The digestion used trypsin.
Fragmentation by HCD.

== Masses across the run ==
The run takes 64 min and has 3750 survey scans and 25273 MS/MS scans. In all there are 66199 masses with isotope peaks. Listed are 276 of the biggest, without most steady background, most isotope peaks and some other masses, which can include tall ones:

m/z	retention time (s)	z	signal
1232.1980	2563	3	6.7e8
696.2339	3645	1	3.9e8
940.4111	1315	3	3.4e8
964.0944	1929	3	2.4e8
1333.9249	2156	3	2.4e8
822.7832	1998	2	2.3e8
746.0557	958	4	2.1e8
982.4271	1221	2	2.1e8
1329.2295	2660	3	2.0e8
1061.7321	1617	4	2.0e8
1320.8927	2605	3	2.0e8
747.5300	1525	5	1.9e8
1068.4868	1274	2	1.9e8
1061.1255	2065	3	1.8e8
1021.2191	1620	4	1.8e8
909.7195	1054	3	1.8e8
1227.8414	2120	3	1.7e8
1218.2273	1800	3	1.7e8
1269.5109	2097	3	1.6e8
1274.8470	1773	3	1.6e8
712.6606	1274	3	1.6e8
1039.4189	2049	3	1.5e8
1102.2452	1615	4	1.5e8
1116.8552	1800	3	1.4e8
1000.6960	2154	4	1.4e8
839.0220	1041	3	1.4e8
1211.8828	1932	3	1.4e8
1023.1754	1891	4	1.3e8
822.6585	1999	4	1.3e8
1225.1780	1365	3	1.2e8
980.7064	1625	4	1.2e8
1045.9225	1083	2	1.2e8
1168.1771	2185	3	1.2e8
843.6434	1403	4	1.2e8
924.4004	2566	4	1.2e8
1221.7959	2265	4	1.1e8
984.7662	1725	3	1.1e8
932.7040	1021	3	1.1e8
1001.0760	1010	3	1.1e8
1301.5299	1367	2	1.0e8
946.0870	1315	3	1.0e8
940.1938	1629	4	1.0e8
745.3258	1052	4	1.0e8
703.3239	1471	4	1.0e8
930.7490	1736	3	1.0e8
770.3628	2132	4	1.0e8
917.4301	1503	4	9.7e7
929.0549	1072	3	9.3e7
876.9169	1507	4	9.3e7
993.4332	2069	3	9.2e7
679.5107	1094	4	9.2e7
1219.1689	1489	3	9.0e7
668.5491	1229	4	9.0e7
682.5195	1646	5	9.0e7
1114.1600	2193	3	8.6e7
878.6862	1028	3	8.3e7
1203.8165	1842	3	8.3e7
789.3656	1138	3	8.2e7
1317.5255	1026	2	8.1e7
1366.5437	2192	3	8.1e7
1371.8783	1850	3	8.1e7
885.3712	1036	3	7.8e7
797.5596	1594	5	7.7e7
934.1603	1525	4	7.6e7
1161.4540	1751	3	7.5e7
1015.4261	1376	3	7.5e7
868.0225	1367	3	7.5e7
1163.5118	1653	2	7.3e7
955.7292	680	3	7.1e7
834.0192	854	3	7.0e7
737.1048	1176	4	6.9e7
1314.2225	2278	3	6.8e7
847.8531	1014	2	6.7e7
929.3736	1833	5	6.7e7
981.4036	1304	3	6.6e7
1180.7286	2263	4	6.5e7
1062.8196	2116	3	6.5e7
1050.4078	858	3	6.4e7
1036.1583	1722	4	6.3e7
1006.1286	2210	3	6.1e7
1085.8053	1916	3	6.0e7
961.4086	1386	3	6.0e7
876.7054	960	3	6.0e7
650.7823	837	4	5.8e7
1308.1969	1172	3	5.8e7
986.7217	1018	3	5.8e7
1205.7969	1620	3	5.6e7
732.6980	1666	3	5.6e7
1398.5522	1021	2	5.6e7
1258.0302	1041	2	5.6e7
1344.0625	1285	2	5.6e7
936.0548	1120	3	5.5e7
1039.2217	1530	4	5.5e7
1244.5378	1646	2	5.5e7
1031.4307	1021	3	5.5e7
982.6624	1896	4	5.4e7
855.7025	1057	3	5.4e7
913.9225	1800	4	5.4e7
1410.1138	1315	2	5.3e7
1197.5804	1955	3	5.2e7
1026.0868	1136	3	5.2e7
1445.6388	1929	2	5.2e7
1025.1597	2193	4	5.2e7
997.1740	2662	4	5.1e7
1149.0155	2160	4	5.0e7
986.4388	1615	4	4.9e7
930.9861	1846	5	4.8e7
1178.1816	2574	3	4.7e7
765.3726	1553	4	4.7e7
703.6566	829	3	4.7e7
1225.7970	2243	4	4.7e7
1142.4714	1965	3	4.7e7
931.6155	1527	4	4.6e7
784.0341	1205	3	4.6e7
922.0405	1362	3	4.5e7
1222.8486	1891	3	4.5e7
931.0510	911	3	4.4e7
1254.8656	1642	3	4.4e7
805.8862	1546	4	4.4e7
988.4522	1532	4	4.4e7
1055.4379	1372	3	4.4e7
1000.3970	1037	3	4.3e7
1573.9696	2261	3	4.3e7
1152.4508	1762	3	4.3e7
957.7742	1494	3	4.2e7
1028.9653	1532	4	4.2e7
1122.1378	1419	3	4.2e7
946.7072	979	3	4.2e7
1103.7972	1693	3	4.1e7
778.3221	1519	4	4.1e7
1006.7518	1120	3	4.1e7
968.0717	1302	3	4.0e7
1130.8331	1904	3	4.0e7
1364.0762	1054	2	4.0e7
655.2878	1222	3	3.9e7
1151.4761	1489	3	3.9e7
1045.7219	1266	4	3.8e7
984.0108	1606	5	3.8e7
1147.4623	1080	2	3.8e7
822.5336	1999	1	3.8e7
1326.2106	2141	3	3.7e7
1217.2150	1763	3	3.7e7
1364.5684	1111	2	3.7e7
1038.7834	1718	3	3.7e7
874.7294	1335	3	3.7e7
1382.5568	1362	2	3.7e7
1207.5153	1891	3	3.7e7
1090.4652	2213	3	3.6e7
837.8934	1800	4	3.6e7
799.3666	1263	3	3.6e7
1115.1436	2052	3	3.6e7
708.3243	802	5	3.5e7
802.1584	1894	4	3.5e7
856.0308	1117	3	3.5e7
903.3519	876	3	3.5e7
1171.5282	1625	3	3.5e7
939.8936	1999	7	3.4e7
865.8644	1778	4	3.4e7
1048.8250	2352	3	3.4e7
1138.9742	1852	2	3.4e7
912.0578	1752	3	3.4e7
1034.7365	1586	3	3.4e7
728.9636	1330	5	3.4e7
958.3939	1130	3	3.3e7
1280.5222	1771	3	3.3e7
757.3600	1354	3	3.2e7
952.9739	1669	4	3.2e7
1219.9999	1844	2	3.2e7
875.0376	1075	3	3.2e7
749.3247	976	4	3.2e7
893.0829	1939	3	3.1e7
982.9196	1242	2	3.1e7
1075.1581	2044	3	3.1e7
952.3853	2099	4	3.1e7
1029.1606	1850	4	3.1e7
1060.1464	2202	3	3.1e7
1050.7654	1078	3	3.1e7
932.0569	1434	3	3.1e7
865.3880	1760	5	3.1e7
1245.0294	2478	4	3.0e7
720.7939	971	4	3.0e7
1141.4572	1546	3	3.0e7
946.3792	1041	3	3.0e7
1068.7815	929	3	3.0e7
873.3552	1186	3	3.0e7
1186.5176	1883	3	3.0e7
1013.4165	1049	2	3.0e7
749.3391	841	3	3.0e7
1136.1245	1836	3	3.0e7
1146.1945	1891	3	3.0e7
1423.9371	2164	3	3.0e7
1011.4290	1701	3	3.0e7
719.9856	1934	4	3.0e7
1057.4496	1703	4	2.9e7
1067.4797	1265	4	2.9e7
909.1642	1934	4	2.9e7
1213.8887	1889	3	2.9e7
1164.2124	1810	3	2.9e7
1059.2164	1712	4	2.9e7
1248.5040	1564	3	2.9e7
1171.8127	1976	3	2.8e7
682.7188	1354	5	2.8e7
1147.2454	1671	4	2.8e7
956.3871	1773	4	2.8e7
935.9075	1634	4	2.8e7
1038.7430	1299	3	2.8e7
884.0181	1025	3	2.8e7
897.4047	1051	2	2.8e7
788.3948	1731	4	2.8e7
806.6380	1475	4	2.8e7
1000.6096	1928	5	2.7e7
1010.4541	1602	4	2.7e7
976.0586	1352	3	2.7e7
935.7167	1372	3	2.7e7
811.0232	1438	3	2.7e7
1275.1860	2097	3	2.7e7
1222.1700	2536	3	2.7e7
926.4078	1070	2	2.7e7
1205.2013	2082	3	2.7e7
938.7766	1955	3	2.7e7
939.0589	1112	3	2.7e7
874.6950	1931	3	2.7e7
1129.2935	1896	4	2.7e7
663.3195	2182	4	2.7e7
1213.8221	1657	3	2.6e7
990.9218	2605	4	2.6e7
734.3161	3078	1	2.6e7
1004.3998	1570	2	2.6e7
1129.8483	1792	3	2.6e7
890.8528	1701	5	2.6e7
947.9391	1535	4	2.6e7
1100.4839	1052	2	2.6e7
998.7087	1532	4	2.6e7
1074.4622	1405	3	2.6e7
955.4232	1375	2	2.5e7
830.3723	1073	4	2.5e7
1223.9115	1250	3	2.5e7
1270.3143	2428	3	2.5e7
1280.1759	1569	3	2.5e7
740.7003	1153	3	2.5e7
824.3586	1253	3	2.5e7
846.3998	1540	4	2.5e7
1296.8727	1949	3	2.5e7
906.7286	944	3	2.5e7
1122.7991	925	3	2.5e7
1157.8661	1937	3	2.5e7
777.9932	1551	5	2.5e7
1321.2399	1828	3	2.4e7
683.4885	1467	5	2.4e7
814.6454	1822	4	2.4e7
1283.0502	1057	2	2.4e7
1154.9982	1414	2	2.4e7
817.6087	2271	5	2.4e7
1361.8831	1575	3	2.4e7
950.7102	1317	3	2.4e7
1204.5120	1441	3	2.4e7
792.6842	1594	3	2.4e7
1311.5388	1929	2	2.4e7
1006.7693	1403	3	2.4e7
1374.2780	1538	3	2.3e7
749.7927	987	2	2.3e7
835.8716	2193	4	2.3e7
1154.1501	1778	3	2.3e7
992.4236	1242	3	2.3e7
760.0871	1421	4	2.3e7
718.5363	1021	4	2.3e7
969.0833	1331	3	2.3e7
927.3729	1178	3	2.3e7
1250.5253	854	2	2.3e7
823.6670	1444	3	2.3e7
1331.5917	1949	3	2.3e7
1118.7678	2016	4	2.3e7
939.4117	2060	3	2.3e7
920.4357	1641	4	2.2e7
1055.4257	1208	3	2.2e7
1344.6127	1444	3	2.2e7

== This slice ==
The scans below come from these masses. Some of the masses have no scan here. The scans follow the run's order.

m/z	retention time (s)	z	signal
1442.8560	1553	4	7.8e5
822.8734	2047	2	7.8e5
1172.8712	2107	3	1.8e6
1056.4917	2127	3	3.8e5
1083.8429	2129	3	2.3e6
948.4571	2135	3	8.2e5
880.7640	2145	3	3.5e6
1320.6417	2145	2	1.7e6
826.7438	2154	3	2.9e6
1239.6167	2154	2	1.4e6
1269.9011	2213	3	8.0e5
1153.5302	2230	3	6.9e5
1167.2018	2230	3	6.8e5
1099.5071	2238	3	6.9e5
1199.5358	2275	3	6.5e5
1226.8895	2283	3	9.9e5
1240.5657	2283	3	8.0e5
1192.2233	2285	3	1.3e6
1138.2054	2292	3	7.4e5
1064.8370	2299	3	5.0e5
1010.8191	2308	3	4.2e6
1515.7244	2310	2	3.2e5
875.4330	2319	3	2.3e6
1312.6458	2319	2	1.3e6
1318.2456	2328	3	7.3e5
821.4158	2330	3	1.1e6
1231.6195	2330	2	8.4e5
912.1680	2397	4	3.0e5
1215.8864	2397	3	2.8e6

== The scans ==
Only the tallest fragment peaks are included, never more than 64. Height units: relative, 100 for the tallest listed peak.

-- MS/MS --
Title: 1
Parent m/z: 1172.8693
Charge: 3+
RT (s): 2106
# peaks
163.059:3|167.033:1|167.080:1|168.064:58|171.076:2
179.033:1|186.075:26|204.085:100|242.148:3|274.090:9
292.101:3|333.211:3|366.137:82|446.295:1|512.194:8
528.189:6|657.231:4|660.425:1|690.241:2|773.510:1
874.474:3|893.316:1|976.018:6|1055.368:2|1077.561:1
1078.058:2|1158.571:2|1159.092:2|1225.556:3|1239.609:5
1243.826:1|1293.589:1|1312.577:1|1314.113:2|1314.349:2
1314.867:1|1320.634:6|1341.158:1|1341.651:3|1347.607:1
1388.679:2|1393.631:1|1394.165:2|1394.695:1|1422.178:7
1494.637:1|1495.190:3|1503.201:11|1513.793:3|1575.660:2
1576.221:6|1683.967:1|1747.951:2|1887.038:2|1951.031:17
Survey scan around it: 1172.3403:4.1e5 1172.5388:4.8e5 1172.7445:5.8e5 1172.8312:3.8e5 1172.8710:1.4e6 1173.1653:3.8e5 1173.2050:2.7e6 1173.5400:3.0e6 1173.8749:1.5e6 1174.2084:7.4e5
Assigned peaks:
HexNAc oxonium 204.09
HexHexNAc oxonium 366.14
HexNAc-2H2O oxonium 168.06
HexNAc-H2O oxonium 186.08
Y1 1951.03
HexHexNAcFuc oxonium 512.19
Hex2HexNAc oxonium 528.19
Y5^2 1320.63
Y1^2 976.02
Y4^2 1239.61
Y0^2 874.47
b2 242.15
y3 333.21
Y0 1747.95
Y2^2 isotope 1078.06
y6 660.43
y4 446.30
Y2^2 1077.56
y7 773.51
Rank 1: LQLSNGNM[Oxidation]TLTLLSVK with an N-glycan of about 1769 Da, composition not settled [90%]

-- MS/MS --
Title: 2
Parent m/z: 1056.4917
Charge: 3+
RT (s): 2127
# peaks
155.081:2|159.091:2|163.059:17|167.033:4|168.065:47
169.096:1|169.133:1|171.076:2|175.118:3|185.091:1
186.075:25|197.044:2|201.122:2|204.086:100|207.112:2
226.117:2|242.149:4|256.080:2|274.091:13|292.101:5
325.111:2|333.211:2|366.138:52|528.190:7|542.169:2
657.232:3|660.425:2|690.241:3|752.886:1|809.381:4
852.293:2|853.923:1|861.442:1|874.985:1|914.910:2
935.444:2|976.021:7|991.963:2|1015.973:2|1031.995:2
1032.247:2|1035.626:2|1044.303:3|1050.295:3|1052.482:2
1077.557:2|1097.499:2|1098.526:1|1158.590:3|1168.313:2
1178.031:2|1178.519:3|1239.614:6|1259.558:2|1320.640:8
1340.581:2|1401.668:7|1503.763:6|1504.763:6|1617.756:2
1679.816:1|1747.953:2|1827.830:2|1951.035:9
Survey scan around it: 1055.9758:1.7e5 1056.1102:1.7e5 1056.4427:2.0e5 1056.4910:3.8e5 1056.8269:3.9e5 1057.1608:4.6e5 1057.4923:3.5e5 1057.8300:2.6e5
Assigned peaks:
HexNAc oxonium 204.09
HexHexNAc oxonium 366.14
HexNAc-2H2O oxonium 168.07
HexNAc-H2O oxonium 186.08
Y1 1951.04
Y5^2 1320.64
Y1^2 976.02
Hex2HexNAc oxonium 528.19
Y4^2 1239.61
b2 242.15
Y3^2 1158.59
y3 333.21
int LS 201.12
y6 660.43
Y2^2 1077.56
Y0 1747.95
Rank 1: LQLSNGNM[Oxidation]TLTLLSVK carrying about 1419 Da of N-glycan of unsettled composition [90%]

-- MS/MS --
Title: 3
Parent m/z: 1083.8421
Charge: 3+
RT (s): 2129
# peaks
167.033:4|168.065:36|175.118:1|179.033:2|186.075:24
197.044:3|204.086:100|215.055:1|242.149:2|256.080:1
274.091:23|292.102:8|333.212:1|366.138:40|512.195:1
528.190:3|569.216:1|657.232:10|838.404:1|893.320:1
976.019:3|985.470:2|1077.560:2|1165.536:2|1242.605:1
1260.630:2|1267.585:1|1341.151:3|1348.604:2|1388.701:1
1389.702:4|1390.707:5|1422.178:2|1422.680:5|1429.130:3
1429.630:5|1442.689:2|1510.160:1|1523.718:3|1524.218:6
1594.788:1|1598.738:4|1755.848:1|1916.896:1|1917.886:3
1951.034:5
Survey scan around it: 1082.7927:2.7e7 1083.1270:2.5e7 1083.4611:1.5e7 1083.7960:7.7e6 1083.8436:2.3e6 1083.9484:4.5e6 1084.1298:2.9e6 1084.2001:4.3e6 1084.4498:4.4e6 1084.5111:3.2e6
Assigned peaks: -
Rank 1: unassigned

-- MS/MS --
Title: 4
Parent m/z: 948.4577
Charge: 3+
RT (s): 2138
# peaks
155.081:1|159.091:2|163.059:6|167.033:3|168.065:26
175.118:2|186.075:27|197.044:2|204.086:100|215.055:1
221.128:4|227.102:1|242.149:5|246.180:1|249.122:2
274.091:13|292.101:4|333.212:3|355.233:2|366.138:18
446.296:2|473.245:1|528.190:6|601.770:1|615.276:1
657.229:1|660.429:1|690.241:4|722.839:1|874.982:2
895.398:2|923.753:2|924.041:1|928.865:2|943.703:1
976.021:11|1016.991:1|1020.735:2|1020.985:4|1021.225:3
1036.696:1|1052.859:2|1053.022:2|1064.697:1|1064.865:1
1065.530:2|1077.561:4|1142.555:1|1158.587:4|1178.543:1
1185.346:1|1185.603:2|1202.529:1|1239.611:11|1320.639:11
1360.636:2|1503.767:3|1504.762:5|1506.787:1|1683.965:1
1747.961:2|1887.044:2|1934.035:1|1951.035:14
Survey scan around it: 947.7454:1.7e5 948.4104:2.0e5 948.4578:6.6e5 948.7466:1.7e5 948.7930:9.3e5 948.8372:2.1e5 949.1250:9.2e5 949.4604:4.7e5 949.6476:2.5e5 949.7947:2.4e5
Assigned peaks:
HexNAc oxonium 204.09
HexNAc-H2O oxonium 186.08
HexNAc-2H2O oxonium 168.07
HexHexNAc oxonium 366.14
Y1 1951.04
Y1^2 976.02
Y5^2 1320.64
Y4^2 1239.61
Hex2HexNAc oxonium 528.19
b2 242.15
Y3^2 1158.59
Y2^2 1077.56
y3 333.21
Y0 1747.96
y4 446.30
b3 355.23
y6 660.43
y2 246.18
Rank 1: LQLSNGNM[Oxidation]TLTLLSVK carrying about 1095 Da of N-glycan of unsettled composition [90%]

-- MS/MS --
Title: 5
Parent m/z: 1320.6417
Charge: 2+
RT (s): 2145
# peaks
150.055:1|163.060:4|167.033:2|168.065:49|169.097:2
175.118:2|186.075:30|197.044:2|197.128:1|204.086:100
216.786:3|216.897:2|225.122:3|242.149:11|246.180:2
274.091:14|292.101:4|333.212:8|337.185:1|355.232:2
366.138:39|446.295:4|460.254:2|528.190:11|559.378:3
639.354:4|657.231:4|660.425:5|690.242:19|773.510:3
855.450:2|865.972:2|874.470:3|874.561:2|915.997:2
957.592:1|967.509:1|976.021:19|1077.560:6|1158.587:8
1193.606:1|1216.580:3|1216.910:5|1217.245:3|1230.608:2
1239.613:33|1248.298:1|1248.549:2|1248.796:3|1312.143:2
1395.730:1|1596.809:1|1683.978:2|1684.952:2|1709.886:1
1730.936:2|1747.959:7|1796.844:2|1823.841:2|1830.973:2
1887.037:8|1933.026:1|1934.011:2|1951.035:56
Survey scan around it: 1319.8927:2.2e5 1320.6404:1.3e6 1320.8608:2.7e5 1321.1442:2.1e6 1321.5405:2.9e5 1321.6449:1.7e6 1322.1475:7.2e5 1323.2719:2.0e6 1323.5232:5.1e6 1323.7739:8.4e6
Assigned peaks:
HexNAc oxonium 204.09
Y1 1951.04
HexNAc-2H2O oxonium 168.07
HexHexNAc oxonium 366.14
Y4^2 1239.61
HexNAc-H2O oxonium 186.08
Y1^2 976.02
Hex2HexNAc oxonium 528.19
b2 242.15
Y3^2 1158.59
y3 333.21
Y0 1747.96
Y2^2 1077.56
y6 660.43
y4 446.30
b2-17 225.12
y7 773.51
y5 559.38
b3 355.23
y2 246.18
y8 874.56
y9-64 957.59
Rank 1: LQLSNGNM[Oxidation]TLTLLSVK with an N-glycan of about 892 Da, composition not settled [90%]

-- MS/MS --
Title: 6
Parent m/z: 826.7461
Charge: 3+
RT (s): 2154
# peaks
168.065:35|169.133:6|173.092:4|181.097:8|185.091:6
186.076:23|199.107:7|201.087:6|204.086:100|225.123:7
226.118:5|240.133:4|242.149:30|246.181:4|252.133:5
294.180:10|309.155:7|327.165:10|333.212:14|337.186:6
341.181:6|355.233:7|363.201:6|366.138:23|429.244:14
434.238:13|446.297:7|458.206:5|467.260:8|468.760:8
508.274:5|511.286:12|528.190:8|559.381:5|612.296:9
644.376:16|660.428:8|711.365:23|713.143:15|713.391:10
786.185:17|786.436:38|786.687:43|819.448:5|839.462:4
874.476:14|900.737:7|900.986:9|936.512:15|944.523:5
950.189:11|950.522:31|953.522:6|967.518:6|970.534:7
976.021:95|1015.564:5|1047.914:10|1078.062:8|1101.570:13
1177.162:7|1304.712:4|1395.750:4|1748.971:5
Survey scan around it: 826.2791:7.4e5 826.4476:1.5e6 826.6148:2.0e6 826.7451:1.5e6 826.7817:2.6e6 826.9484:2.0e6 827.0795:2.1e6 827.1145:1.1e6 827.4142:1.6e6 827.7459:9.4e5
Assigned peaks:
HexNAc oxonium 204.09
Y1^2 976.02
HexNAc-2H2O oxonium 168.07
b2 242.15
HexHexNAc oxonium 366.14
HexNAc-H2O oxonium 186.08
Y0^2 874.48
y3 333.21
Hex2HexNAc oxonium 528.19
y6 660.43
b3 355.23
y4 446.30
b2-17 225.12
y5 559.38
y2 246.18
Rank 1: LQLSNGN[Glycan:HexNAc2Hex2]M[Oxidation]TLTLLSVK [90%]

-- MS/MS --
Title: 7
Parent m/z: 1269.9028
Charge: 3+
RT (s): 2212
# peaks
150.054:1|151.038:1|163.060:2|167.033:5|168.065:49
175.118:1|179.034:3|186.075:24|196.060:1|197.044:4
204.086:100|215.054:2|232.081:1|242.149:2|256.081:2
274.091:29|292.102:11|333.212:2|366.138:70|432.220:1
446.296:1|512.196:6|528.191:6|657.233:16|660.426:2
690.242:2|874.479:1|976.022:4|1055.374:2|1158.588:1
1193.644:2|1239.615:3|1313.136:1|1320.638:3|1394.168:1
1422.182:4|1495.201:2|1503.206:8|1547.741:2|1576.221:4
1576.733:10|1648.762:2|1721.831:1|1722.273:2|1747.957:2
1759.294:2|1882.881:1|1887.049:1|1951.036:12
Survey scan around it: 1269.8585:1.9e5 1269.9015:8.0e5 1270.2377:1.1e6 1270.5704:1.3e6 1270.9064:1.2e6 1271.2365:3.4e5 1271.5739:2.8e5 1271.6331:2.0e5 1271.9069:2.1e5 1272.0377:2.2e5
Assigned peaks:
HexNAc oxonium 204.09
HexHexNAc oxonium 366.14
HexNAc-2H2O oxonium 168.07
NeuAc-H2O oxonium 274.09
HexNAc-H2O oxonium 186.08
HexHexNAcNeuAc oxonium 657.23
Y1 1951.04
NeuAc oxonium 292.10
HexHexNAcFuc oxonium 512.20
Hex2HexNAc oxonium 528.19
Y1^2 976.02
Y4^2 1239.62
Y5^2 1320.64
y3 333.21
b2 242.15
Y0 1747.96
y6 660.43
y4 446.30
Y0^2 874.48
Y3^2 1158.59
Rank 1: LQLSNGN[Glycan:HexNAc4Hex5Fuc1NeuAc1]M[Oxidation]TLTLLSVK [90%]

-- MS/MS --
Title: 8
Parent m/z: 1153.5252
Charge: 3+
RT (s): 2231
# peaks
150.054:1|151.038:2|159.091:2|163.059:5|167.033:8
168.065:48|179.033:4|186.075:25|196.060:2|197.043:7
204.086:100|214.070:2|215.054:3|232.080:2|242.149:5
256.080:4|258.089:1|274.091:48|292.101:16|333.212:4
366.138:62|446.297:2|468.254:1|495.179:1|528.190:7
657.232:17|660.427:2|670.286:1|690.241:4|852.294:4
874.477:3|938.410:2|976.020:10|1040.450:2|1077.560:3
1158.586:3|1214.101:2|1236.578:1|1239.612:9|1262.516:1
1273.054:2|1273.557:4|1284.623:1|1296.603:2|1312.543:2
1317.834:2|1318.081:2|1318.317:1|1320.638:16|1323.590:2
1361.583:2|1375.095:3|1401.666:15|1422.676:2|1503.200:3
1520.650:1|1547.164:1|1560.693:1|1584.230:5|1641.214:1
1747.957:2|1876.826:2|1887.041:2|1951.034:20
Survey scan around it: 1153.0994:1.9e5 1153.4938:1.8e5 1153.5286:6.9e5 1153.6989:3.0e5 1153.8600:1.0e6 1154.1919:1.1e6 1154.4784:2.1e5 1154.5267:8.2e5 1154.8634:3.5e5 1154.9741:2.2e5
Assigned peaks:
HexNAc oxonium 204.09
HexHexNAc oxonium 366.14
HexNAc-2H2O oxonium 168.07
NeuAc-H2O oxonium 274.09
HexNAc-H2O oxonium 186.08
Y1 1951.03
HexHexNAcNeuAc oxonium 657.23
NeuAc oxonium 292.10
Y5^2 1320.64
Y1^2 976.02
Y4^2 1239.61
Hex2HexNAc oxonium 528.19
b2 242.15
y3 333.21
Y3^2 1158.59
Y0^2 874.48
Y2^2 1077.56
Y0 1747.96
y6 660.43
y4 446.30
Rank 1: LQLSNGN[Glycan:HexNAc3Hex5NeuAc1]M[Oxidation]TLTLLSVK [90%]

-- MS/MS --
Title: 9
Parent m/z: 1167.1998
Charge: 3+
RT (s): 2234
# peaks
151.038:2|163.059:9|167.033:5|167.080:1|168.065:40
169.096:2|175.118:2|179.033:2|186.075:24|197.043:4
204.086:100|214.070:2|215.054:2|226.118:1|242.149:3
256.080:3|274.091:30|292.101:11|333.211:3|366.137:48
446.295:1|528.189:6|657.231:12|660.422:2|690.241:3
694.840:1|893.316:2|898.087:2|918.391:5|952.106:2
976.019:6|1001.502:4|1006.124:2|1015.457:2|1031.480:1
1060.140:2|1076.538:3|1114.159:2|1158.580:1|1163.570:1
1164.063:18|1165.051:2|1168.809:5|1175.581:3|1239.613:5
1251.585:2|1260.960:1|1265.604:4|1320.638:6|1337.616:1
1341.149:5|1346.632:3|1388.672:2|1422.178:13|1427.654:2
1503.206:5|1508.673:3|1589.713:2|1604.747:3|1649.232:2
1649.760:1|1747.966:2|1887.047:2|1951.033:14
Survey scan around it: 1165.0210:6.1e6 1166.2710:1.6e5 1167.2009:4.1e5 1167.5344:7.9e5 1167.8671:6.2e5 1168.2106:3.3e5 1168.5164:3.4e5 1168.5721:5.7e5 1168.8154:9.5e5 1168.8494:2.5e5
Assigned peaks:
HexNAc oxonium 204.09
HexHexNAc oxonium 366.14
HexNAc-2H2O oxonium 168.07
NeuAc-H2O oxonium 274.09
HexNAc-H2O oxonium 186.08
Y1 1951.03
HexHexNAcNeuAc oxonium 657.23
NeuAc oxonium 292.10
Y5^2 1320.64
Y1^2 976.02
Hex2HexNAc oxonium 528.19
Y4^2 1239.61
b2 242.15
y3 333.21
y6 660.42
Y0 1747.97
Y3^2 1158.58
y4 446.30
Rank 1: LQLSNGN[Glycan:HexNAc4Hex4NeuAc1]M[Oxidation]TLTLLSVK [90%]

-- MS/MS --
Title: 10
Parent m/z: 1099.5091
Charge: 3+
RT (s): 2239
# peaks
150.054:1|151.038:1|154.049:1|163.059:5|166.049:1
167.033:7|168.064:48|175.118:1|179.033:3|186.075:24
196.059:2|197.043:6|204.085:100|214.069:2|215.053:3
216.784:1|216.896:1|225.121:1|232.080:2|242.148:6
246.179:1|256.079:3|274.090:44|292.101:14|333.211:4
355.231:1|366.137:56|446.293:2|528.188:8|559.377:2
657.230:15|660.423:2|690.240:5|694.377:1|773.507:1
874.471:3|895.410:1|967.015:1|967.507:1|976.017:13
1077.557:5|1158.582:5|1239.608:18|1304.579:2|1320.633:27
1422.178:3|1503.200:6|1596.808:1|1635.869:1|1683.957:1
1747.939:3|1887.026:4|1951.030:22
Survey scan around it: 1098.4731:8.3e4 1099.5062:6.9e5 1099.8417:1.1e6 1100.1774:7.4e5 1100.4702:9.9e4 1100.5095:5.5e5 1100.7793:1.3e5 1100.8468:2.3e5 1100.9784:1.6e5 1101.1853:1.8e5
Assigned peaks:
HexNAc oxonium 204.09
HexHexNAc oxonium 366.14
HexNAc-2H2O oxonium 168.06
NeuAc-H2O oxonium 274.09
Y5^2 1320.63
HexNAc-H2O oxonium 186.08
Y1 1951.03
Y4^2 1239.61
HexHexNAcNeuAc oxonium 657.23
NeuAc oxonium 292.10
Y1^2 976.02
Hex2HexNAc oxonium 528.19
b2 242.15
Y3^2 1158.58
Y2^2 1077.56
y3 333.21
Y0^2 874.47
Y0 1747.94
y6 660.42
y4 446.29
y5 559.38
b3 355.23
y7 773.51
y2 246.18
b2-17 225.12
Rank 1: LQLSNGN[Glycan:HexNAc3Hex4NeuAc1]M[Oxidation]TLTLLSVK [90%]

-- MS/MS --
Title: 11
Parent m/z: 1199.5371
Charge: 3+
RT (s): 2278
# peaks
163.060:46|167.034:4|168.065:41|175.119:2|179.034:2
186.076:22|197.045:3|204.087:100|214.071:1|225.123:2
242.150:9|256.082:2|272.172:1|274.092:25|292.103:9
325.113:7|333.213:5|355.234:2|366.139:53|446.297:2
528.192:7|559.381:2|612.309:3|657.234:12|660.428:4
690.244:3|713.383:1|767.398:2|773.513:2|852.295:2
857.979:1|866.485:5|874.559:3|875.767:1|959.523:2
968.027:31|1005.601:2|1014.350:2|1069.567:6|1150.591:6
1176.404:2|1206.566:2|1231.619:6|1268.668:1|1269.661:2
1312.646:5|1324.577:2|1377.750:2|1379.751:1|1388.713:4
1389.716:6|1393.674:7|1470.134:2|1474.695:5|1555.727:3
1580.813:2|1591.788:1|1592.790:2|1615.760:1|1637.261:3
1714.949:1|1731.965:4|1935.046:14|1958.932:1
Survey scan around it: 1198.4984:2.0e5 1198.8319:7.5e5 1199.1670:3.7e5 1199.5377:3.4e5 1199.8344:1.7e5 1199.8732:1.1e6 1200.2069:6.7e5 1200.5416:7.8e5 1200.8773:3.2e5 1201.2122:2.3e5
Assigned peaks:
HexNAc oxonium 204.09
HexHexNAc oxonium 366.14
HexNAc-2H2O oxonium 168.07
Y1^2 968.03
HexNAc-H2O oxonium 186.08
Y1 1935.05
b2 242.15
Hex2HexNAc oxonium 528.19
Y2^2 1069.57
Y3^2 1150.59
Y4^2 1231.62
Y0^2 866.49
Y5^2 1312.65
y3 333.21
y6 660.43
Y0 1731.97
y8 874.56
y4 446.30
y7 773.51
y9 1005.60
b3 355.23
y5 559.38
Y3^3 767.40
y13 1377.75
b2-17 225.12
b12-17 1269.66
b12-18 1268.67
Y2^3 713.38
Rank 1: LQLSNGNMTLTLLSVK carrying about 1865 Da of N-glycan of unsettled composition [90%]

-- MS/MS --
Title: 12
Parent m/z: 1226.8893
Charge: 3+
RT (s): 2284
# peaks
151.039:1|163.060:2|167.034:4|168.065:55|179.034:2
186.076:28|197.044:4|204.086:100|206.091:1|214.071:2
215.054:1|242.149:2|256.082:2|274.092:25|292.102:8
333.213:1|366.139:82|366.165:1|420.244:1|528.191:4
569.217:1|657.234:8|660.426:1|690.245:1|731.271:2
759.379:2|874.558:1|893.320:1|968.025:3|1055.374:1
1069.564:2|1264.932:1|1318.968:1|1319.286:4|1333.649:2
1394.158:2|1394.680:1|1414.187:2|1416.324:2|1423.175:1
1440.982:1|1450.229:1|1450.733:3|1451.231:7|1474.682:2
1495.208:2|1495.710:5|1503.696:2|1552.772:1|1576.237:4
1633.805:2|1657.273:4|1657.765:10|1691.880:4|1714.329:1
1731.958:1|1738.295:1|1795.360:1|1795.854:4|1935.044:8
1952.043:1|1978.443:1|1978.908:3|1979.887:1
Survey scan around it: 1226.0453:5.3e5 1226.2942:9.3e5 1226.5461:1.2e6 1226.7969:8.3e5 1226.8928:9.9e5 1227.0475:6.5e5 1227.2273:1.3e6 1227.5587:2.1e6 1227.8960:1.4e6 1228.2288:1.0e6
Assigned peaks:
HexNAc oxonium 204.09
HexHexNAc oxonium 366.14
HexNAc-2H2O oxonium 168.07
HexNAc-H2O oxonium 186.08
Y1 1935.04
Hex2HexNAc oxonium 528.19
Y1^2 968.03
b2 242.15
Y2^2 1069.56
Y0 1731.96
y3 333.21
y8 874.56
y6 660.43
Rank 1: LQLSNGNMTLTLLSVK carrying about 1947 Da of N-glycan of unsettled composition [90%]

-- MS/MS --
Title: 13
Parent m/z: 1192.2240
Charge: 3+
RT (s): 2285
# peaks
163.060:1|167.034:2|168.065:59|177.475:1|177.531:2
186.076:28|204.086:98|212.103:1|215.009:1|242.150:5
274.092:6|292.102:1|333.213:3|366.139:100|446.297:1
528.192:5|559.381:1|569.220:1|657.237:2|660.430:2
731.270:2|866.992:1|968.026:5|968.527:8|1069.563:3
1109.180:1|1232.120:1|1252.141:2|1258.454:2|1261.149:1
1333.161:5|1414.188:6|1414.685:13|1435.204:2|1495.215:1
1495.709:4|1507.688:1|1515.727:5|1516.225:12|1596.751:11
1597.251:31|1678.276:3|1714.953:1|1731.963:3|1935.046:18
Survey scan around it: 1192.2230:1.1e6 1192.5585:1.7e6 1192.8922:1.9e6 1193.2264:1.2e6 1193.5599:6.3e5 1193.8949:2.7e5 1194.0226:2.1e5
Assigned peaks:
HexHexNAc oxonium 366.14
HexNAc oxonium 204.09
HexNAc-2H2O oxonium 168.07
HexNAc-H2O oxonium 186.08
Y1 1935.05
Y1^2 isotope 968.53
NeuAc-H2O oxonium 274.09
Y1^2 968.03
b2 242.15
Hex2HexNAc oxonium 528.19
Y2^2 1069.56
y3 333.21
Y0 1731.96
y6 660.43
HexHexNAcNeuAc oxonium 657.24
y5 559.38
y4 446.30
NeuAc oxonium 292.10
Rank 1: LQLSNGNMTLTLLSVK carrying about 1841 Da of N-glycan of unsettled composition, taking the precursor as the M+2 isotope peak [90%]

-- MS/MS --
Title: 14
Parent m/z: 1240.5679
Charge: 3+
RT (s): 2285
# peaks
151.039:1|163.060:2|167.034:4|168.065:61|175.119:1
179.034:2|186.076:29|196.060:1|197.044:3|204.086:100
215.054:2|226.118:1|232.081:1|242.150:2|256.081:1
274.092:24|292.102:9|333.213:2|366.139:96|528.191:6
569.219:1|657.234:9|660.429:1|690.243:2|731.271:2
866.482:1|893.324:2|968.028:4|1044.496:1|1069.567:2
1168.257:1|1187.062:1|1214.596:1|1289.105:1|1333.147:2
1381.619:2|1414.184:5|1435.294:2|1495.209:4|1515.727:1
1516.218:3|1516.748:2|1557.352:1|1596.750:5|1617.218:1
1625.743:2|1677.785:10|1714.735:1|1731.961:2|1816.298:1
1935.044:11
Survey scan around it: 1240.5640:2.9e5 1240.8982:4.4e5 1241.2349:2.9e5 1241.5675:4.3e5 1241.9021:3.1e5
Assigned peaks:
HexNAc oxonium 204.09
HexHexNAc oxonium 366.14
HexNAc-2H2O oxonium 168.07
HexNAc-H2O oxonium 186.08
Y1 1935.04
Hex2HexNAc oxonium 528.19
Y1^2 968.03
b2 242.15
Y0 1731.96
y3 333.21
Y2^2 1069.57
Y0^2 866.48
y6 660.43
Rank 1: LQLSNGNMTLTLLSVK, glycosylated (about 1988 Da of glycan, composition uncertain) [90%]

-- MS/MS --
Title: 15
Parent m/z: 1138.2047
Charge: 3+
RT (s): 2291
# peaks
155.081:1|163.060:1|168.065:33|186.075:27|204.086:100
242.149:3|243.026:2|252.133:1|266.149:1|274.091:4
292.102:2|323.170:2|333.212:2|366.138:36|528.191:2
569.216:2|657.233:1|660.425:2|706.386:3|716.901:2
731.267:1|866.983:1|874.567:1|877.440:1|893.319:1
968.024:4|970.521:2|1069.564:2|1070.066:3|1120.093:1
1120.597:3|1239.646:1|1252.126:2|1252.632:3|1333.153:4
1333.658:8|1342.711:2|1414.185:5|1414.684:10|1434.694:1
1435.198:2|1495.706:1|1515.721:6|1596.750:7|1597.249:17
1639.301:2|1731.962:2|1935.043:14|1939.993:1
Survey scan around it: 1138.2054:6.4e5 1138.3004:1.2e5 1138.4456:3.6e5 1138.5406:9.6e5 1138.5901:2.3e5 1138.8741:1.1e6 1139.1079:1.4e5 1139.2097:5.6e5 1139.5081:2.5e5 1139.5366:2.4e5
Assigned peaks:
HexNAc oxonium 204.09
HexHexNAc oxonium 366.14
HexNAc-2H2O oxonium 168.07
HexNAc-H2O oxonium 186.08
Y1 1935.04
NeuAc-H2O oxonium 274.09
Y1^2 968.02
b2 242.15
Y2^2 isotope 1070.07
Hex2HexNAc oxonium 528.19
Y0 1731.96
Y2^2 1069.56
NeuAc oxonium 292.10
y3 333.21
y6 660.43
HexHexNAcNeuAc oxonium 657.23
y8 874.57
Rank 1: LQLSNGNMTLTLLSVK plus an N-glycan near 1679 Da; its composition is open, taking the precursor as the M+2 isotope peak [90%]

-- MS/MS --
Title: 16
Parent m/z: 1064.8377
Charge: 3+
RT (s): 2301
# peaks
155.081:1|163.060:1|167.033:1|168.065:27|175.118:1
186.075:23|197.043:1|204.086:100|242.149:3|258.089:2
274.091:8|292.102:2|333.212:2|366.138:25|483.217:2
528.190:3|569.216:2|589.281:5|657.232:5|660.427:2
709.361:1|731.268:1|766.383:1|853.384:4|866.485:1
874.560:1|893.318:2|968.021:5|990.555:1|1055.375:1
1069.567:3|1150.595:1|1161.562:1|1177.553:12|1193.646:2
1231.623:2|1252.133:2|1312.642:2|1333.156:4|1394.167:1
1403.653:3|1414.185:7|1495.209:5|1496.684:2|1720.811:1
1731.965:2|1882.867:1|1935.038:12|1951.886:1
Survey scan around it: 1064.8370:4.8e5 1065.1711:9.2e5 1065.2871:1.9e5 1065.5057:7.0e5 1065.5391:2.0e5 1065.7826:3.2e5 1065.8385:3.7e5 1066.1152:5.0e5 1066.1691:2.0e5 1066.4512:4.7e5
Assigned peaks:
HexNAc oxonium 204.09
HexNAc-2H2O oxonium 168.07
HexHexNAc oxonium 366.14
HexNAc-H2O oxonium 186.08
Y1 1935.04
Y1^2 968.02
b2 242.15
Y2^2 1069.57
Hex2HexNAc oxonium 528.19
Y5^2 1312.64
Y0 1731.97
y6 660.43
y3 333.21
Y4^2 1231.62
y8 874.56
b7-18 709.36
Y3^2 1150.60
Y0^2 866.49
Rank 1: LQLSNGNMTLTLLSVK with an N-glycan of about 1461 Da, composition not settled [90%]

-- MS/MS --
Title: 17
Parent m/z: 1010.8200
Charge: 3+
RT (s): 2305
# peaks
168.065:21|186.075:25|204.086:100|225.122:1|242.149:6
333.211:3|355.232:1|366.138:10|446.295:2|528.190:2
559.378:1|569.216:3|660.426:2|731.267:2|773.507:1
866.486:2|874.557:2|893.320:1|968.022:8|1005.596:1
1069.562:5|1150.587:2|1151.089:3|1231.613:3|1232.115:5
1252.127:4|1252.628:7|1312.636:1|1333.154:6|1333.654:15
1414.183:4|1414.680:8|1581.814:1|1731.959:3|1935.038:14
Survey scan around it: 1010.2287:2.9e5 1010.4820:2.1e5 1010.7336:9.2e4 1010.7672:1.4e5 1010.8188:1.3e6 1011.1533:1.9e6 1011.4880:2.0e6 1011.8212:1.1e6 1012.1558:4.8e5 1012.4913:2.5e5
Assigned peaks:
HexNAc oxonium 204.09
HexNAc-H2O oxonium 186.08
HexNAc-2H2O oxonium 168.07
Y1 1935.04
HexHexNAc oxonium 366.14
Y1^2 968.02
b2 242.15
Y2^2 1069.56
Y4^2 isotope 1232.12
Y3^2 isotope 1151.09
y3 333.21
Y4^2 1231.61
Y0 1731.96
y6 660.43
Y3^2 1150.59
Y0^2 866.49
Hex2HexNAc oxonium 528.19
y4 446.30
y8 874.56
Y5^2 1312.64
y5 559.38
b3 355.23
b2-17 225.12
y7 773.51
y9 1005.60
Rank 1: LQLSNGN[Glycan:HexNAc4Hex3]MTLTLLSVK [90%]

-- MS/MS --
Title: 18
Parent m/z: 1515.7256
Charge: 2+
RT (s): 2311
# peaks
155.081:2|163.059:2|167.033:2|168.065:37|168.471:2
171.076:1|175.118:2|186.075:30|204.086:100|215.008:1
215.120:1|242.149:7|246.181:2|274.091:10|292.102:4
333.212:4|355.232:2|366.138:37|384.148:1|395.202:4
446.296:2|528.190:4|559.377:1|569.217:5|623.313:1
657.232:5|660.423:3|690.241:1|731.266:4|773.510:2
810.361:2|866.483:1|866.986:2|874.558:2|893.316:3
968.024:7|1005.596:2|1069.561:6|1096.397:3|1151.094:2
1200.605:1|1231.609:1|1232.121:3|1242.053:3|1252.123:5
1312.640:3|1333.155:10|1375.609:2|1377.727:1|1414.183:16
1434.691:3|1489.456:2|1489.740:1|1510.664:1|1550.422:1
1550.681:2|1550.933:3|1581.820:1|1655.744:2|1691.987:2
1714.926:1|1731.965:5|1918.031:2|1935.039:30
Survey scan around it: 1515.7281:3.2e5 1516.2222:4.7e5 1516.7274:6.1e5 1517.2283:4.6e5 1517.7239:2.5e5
Assigned peaks:
HexNAc oxonium 204.09
HexNAc-2H2O oxonium 168.07
HexHexNAc oxonium 366.14
HexNAc-H2O oxonium 186.08
Y1 1935.04
Y1^2 968.02
b2 242.15
Y2^2 1069.56
Y0 1731.97
Hex2HexNAc oxonium 528.19
y3 333.21
y6 660.42
Y4^2 isotope 1232.12
Y5^2 1312.64
y4 446.30
y8 874.56
b3 355.23
Y0^2 isotope 866.99
y9 1005.60
y2 246.18
y7 773.51
y5 559.38
Y0^2 866.48
y13 1377.73
Y4^2 1231.61
Rank 1: LQLSNGNMTLTLLSVK carrying about 1298 Da of N-glycan of unsettled composition [90%]

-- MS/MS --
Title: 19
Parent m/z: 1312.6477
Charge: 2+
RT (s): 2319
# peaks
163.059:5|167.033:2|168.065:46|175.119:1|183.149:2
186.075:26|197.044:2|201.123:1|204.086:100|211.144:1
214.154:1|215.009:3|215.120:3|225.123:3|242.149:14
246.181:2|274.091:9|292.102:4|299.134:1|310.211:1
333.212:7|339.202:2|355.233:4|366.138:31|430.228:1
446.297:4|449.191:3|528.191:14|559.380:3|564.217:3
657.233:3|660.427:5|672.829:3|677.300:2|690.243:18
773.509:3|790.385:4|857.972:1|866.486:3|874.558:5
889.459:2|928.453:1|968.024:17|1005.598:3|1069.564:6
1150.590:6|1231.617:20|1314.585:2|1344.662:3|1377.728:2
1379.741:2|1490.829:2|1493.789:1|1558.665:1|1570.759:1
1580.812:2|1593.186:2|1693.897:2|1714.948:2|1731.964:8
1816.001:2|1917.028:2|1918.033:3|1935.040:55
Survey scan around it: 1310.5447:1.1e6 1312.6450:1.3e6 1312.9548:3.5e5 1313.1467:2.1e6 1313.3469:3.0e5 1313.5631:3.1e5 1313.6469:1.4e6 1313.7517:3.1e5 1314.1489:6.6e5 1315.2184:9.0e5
Assigned peaks:
HexNAc oxonium 204.09
Y1 1935.04
HexNAc-2H2O oxonium 168.07
HexHexNAc oxonium 366.14
HexNAc-H2O oxonium 186.08
Y4^2 1231.62
Y1^2 968.02
b2 242.15
Hex2HexNAc oxonium 528.19
Y0 1731.96
y3 333.21
Y3^2 1150.59
Y2^2 1069.56
y8 874.56
y6 660.43
y4 446.30
b3 355.23
y5 559.38
b2-17 225.12
y7 773.51
y9 1005.60
Y0^2 866.49
y14 1490.83
y2 246.18
y13 1377.73
int LS 201.12
a2 214.15
Rank 1: LQLSNGNMTLTLLSVK plus an N-glycan near 892 Da; its composition is open [90%]

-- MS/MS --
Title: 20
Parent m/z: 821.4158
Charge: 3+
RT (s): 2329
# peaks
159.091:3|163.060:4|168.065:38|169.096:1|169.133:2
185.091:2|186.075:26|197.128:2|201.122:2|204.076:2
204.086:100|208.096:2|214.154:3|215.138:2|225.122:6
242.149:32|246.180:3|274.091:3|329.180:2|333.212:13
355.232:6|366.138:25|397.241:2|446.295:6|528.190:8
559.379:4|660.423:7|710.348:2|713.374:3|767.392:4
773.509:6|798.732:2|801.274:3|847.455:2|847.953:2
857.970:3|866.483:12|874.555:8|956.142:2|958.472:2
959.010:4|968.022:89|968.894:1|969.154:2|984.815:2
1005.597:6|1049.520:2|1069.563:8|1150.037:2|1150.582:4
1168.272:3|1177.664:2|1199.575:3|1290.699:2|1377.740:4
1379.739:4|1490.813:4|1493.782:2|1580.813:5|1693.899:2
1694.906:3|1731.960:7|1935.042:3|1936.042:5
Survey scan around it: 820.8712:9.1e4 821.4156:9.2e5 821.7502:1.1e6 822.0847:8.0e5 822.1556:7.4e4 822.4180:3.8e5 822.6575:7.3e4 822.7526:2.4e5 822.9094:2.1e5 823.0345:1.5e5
Assigned peaks:
HexNAc oxonium 204.09
Y1^2 968.02
HexNAc-2H2O oxonium 168.07
b2 242.15
HexNAc-H2O oxonium 186.08
HexHexNAc oxonium 366.14
y3 333.21
Y0^2 866.48
Y2^2 1069.56
Hex2HexNAc oxonium 528.19
y8 874.56
y6 660.42
Y0 1731.96
b2-17 225.12
y4 446.30
b3 355.23
y9 1005.60
y7 773.51
Y1 isotope 1936.04
y5 559.38
y14 1490.81
Y3^3 767.39
Y3^2 1150.58
y13 1377.74
Y1 1935.04
a2 214.15
Y2^3 713.37
y2 246.18
int LS 201.12
y4-17^2 215.14
y12 1290.70
int QLS 329.18
b7-17 710.35
Rank 1: LQLSNGN[Glycan:HexNAc2Hex2]MTLTLLSVK [90%]

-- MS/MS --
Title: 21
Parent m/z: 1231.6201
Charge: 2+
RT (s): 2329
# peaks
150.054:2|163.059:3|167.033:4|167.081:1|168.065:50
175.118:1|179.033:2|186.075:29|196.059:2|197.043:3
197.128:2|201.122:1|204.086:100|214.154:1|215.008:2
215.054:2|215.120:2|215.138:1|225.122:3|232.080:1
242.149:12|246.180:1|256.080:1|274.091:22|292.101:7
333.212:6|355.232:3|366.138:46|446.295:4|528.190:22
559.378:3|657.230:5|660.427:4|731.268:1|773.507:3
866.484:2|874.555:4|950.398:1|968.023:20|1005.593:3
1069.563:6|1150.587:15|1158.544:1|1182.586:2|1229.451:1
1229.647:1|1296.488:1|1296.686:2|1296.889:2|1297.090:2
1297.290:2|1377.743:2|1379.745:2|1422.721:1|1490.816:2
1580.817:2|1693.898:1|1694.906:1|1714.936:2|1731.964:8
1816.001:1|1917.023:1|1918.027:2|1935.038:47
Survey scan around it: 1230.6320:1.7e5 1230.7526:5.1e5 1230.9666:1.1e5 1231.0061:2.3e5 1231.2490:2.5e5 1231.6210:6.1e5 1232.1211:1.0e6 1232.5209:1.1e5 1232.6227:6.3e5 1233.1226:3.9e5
Assigned peaks:
HexNAc oxonium 204.09
HexNAc-2H2O oxonium 168.07
Y1 1935.04
HexHexNAc oxonium 366.14
HexNAc-H2O oxonium 186.08
Hex2HexNAc oxonium 528.19
Y1^2 968.02
Y3^2 1150.59
b2 242.15
Y0 1731.96
y3 333.21
Y2^2 1069.56
y6 660.43
y4 446.30
y8 874.56
b2-17 225.12
y7 773.51
b3 355.23
y9 1005.59
y5 559.38
y14 1490.82
Y0^2 866.48
y13 1377.74
int TL-18 197.13
int TL 215.14
y2 246.18
int LS 201.12
a2 214.15
Rank 1: LQLSNGNMTLTLLSVK with an N-glycan of about 730 Da, composition not settled [90%]

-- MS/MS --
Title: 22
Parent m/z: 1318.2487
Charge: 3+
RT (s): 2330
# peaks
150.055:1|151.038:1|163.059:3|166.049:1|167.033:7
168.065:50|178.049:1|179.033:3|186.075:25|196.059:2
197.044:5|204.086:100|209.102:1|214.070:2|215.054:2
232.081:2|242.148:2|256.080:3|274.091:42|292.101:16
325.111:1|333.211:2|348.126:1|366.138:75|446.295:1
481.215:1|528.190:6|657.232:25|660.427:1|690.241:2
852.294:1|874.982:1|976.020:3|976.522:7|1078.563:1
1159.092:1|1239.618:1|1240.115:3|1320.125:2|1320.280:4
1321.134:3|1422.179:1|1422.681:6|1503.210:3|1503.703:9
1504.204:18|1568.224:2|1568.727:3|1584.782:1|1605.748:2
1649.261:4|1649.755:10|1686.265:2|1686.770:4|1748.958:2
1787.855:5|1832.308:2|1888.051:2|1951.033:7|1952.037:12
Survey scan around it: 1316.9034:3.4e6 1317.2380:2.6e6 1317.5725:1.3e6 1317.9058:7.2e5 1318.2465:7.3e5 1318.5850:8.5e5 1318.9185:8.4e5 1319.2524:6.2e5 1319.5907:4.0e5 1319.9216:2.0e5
Assigned peaks:
HexNAc oxonium 204.09
HexHexNAc oxonium 366.14
HexNAc-2H2O oxonium 168.07
NeuAc-H2O oxonium 274.09
HexNAc-H2O oxonium 186.08
HexHexNAcNeuAc oxonium 657.23
NeuAc oxonium 292.10
Y1 isotope 1952.04
Y1 1951.03
Hex2HexNAc oxonium 528.19
Y4^2 isotope 1240.12
Y1^2 976.02
b2 242.15
y3 333.21
y6 660.43
Y4^2 1239.62
y4 446.30
Rank 1: LQLSNGN[Glycan:HexNAc4Hex5NeuAc2]M[Oxidation]TLTLLSVK [90%]

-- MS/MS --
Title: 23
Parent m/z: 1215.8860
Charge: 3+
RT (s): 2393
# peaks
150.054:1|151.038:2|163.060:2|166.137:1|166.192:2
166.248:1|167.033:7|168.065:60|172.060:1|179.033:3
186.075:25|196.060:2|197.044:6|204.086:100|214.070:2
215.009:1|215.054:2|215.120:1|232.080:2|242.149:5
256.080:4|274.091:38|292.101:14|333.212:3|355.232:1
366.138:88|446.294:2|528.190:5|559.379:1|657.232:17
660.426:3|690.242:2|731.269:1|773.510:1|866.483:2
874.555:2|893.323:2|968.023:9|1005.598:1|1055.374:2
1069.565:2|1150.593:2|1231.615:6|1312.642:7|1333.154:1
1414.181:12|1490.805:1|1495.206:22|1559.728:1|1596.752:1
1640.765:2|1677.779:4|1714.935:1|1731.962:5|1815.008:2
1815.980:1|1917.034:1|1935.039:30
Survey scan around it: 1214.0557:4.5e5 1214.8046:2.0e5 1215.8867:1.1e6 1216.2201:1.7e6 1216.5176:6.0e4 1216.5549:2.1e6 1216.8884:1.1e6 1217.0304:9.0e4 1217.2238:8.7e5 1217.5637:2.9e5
Assigned peaks:
HexNAc oxonium 204.09
HexHexNAc oxonium 366.14
HexNAc-2H2O oxonium 168.07
NeuAc-H2O oxonium 274.09
Y1 1935.04
HexNAc-H2O oxonium 186.08
HexHexNAcNeuAc oxonium 657.23
NeuAc oxonium 292.10
Y1^2 968.02
Y5^2 1312.64
Y4^2 1231.62
Hex2HexNAc oxonium 528.19
b2 242.15
Y0 1731.96
y3 333.21
y6 660.43
Y3^2 1150.59
Y0^2 866.48
Y2^2 1069.57
y8 874.56
y4 446.29
y7 773.51
y5 559.38
y9 1005.60
b3 355.23
Rank 1: LQLSNGN[Glycan:HexNAc4Hex5NeuAc1]MTLTLLSVK [90%]

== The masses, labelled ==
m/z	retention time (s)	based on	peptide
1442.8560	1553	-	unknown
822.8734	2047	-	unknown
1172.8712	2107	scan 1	LQLSNGNM[Oxidation]TLTLLSVK carrying about 1769 Da of N-glycan of unsettled composition
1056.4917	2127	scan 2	LQLSNGNM[Oxidation]TLTLLSVK with an N-glycan of about 1419 Da, composition not settled
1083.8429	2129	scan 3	unknown
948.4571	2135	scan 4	LQLSNGNM[Oxidation]TLTLLSVK carrying about 1095 Da of N-glycan of unsettled composition
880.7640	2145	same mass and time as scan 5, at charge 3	LQLSNGNM[Oxidation]TLTLLSVK carrying about 892 Da of N-glycan of unsettled composition
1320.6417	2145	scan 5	LQLSNGNM[Oxidation]TLTLLSVK with an N-glycan of about 892 Da, composition not settled
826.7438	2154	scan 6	LQLSNGN[Glycan:HexNAc2Hex2]M[Oxidation]TLTLLSVK
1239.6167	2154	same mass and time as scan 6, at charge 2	LQLSNGN[Glycan:HexNAc2Hex2]M[Oxidation]TLTLLSVK
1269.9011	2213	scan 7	LQLSNGN[Glycan:HexNAc4Hex5Fuc1NeuAc1]M[Oxidation]TLTLLSVK
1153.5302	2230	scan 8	LQLSNGN[Glycan:HexNAc3Hex5NeuAc1]M[Oxidation]TLTLLSVK
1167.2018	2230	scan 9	LQLSNGN[Glycan:HexNAc4Hex4NeuAc1]M[Oxidation]TLTLLSVK
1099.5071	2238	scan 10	LQLSNGN[Glycan:HexNAc3Hex4NeuAc1]M[Oxidation]TLTLLSVK
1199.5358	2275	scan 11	LQLSNGNMTLTLLSVK with an N-glycan of about 1865 Da, composition not settled
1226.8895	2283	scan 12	LQLSNGNMTLTLLSVK with an N-glycan of about 1947 Da, composition not settled
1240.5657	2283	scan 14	LQLSNGNMTLTLLSVK carrying about 1988 Da of N-glycan of unsettled composition
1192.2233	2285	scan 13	LQLSNGNMTLTLLSVK carrying about 1841 Da of N-glycan of unsettled composition, taking the precursor as the M+2 isotope peak
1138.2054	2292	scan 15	LQLSNGNMTLTLLSVK carrying about 1679 Da of N-glycan of unsettled composition, taking the precursor as the M+2 isotope peak
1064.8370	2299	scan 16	LQLSNGNMTLTLLSVK plus an N-glycan near 1461 Da; its composition is open
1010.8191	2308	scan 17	LQLSNGN[Glycan:HexNAc4Hex3]MTLTLLSVK
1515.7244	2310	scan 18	LQLSNGNMTLTLLSVK carrying about 1298 Da of N-glycan of unsettled composition
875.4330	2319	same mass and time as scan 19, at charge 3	LQLSNGNMTLTLLSVK plus an N-glycan near 892 Da; its composition is open
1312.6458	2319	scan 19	LQLSNGNMTLTLLSVK with an N-glycan of about 892 Da, composition not settled
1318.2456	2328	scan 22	LQLSNGN[Glycan:HexNAc4Hex5NeuAc2]M[Oxidation]TLTLLSVK
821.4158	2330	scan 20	LQLSNGN[Glycan:HexNAc2Hex2]MTLTLLSVK
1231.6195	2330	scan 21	LQLSNGNMTLTLLSVK with an N-glycan of about 730 Da, composition not settled
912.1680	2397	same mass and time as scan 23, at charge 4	LQLSNGN[Glycan:HexNAc4Hex5NeuAc1]MTLTLLSVK
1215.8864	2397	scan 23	LQLSNGN[Glycan:HexNAc4Hex5NeuAc1]MTLTLLSVK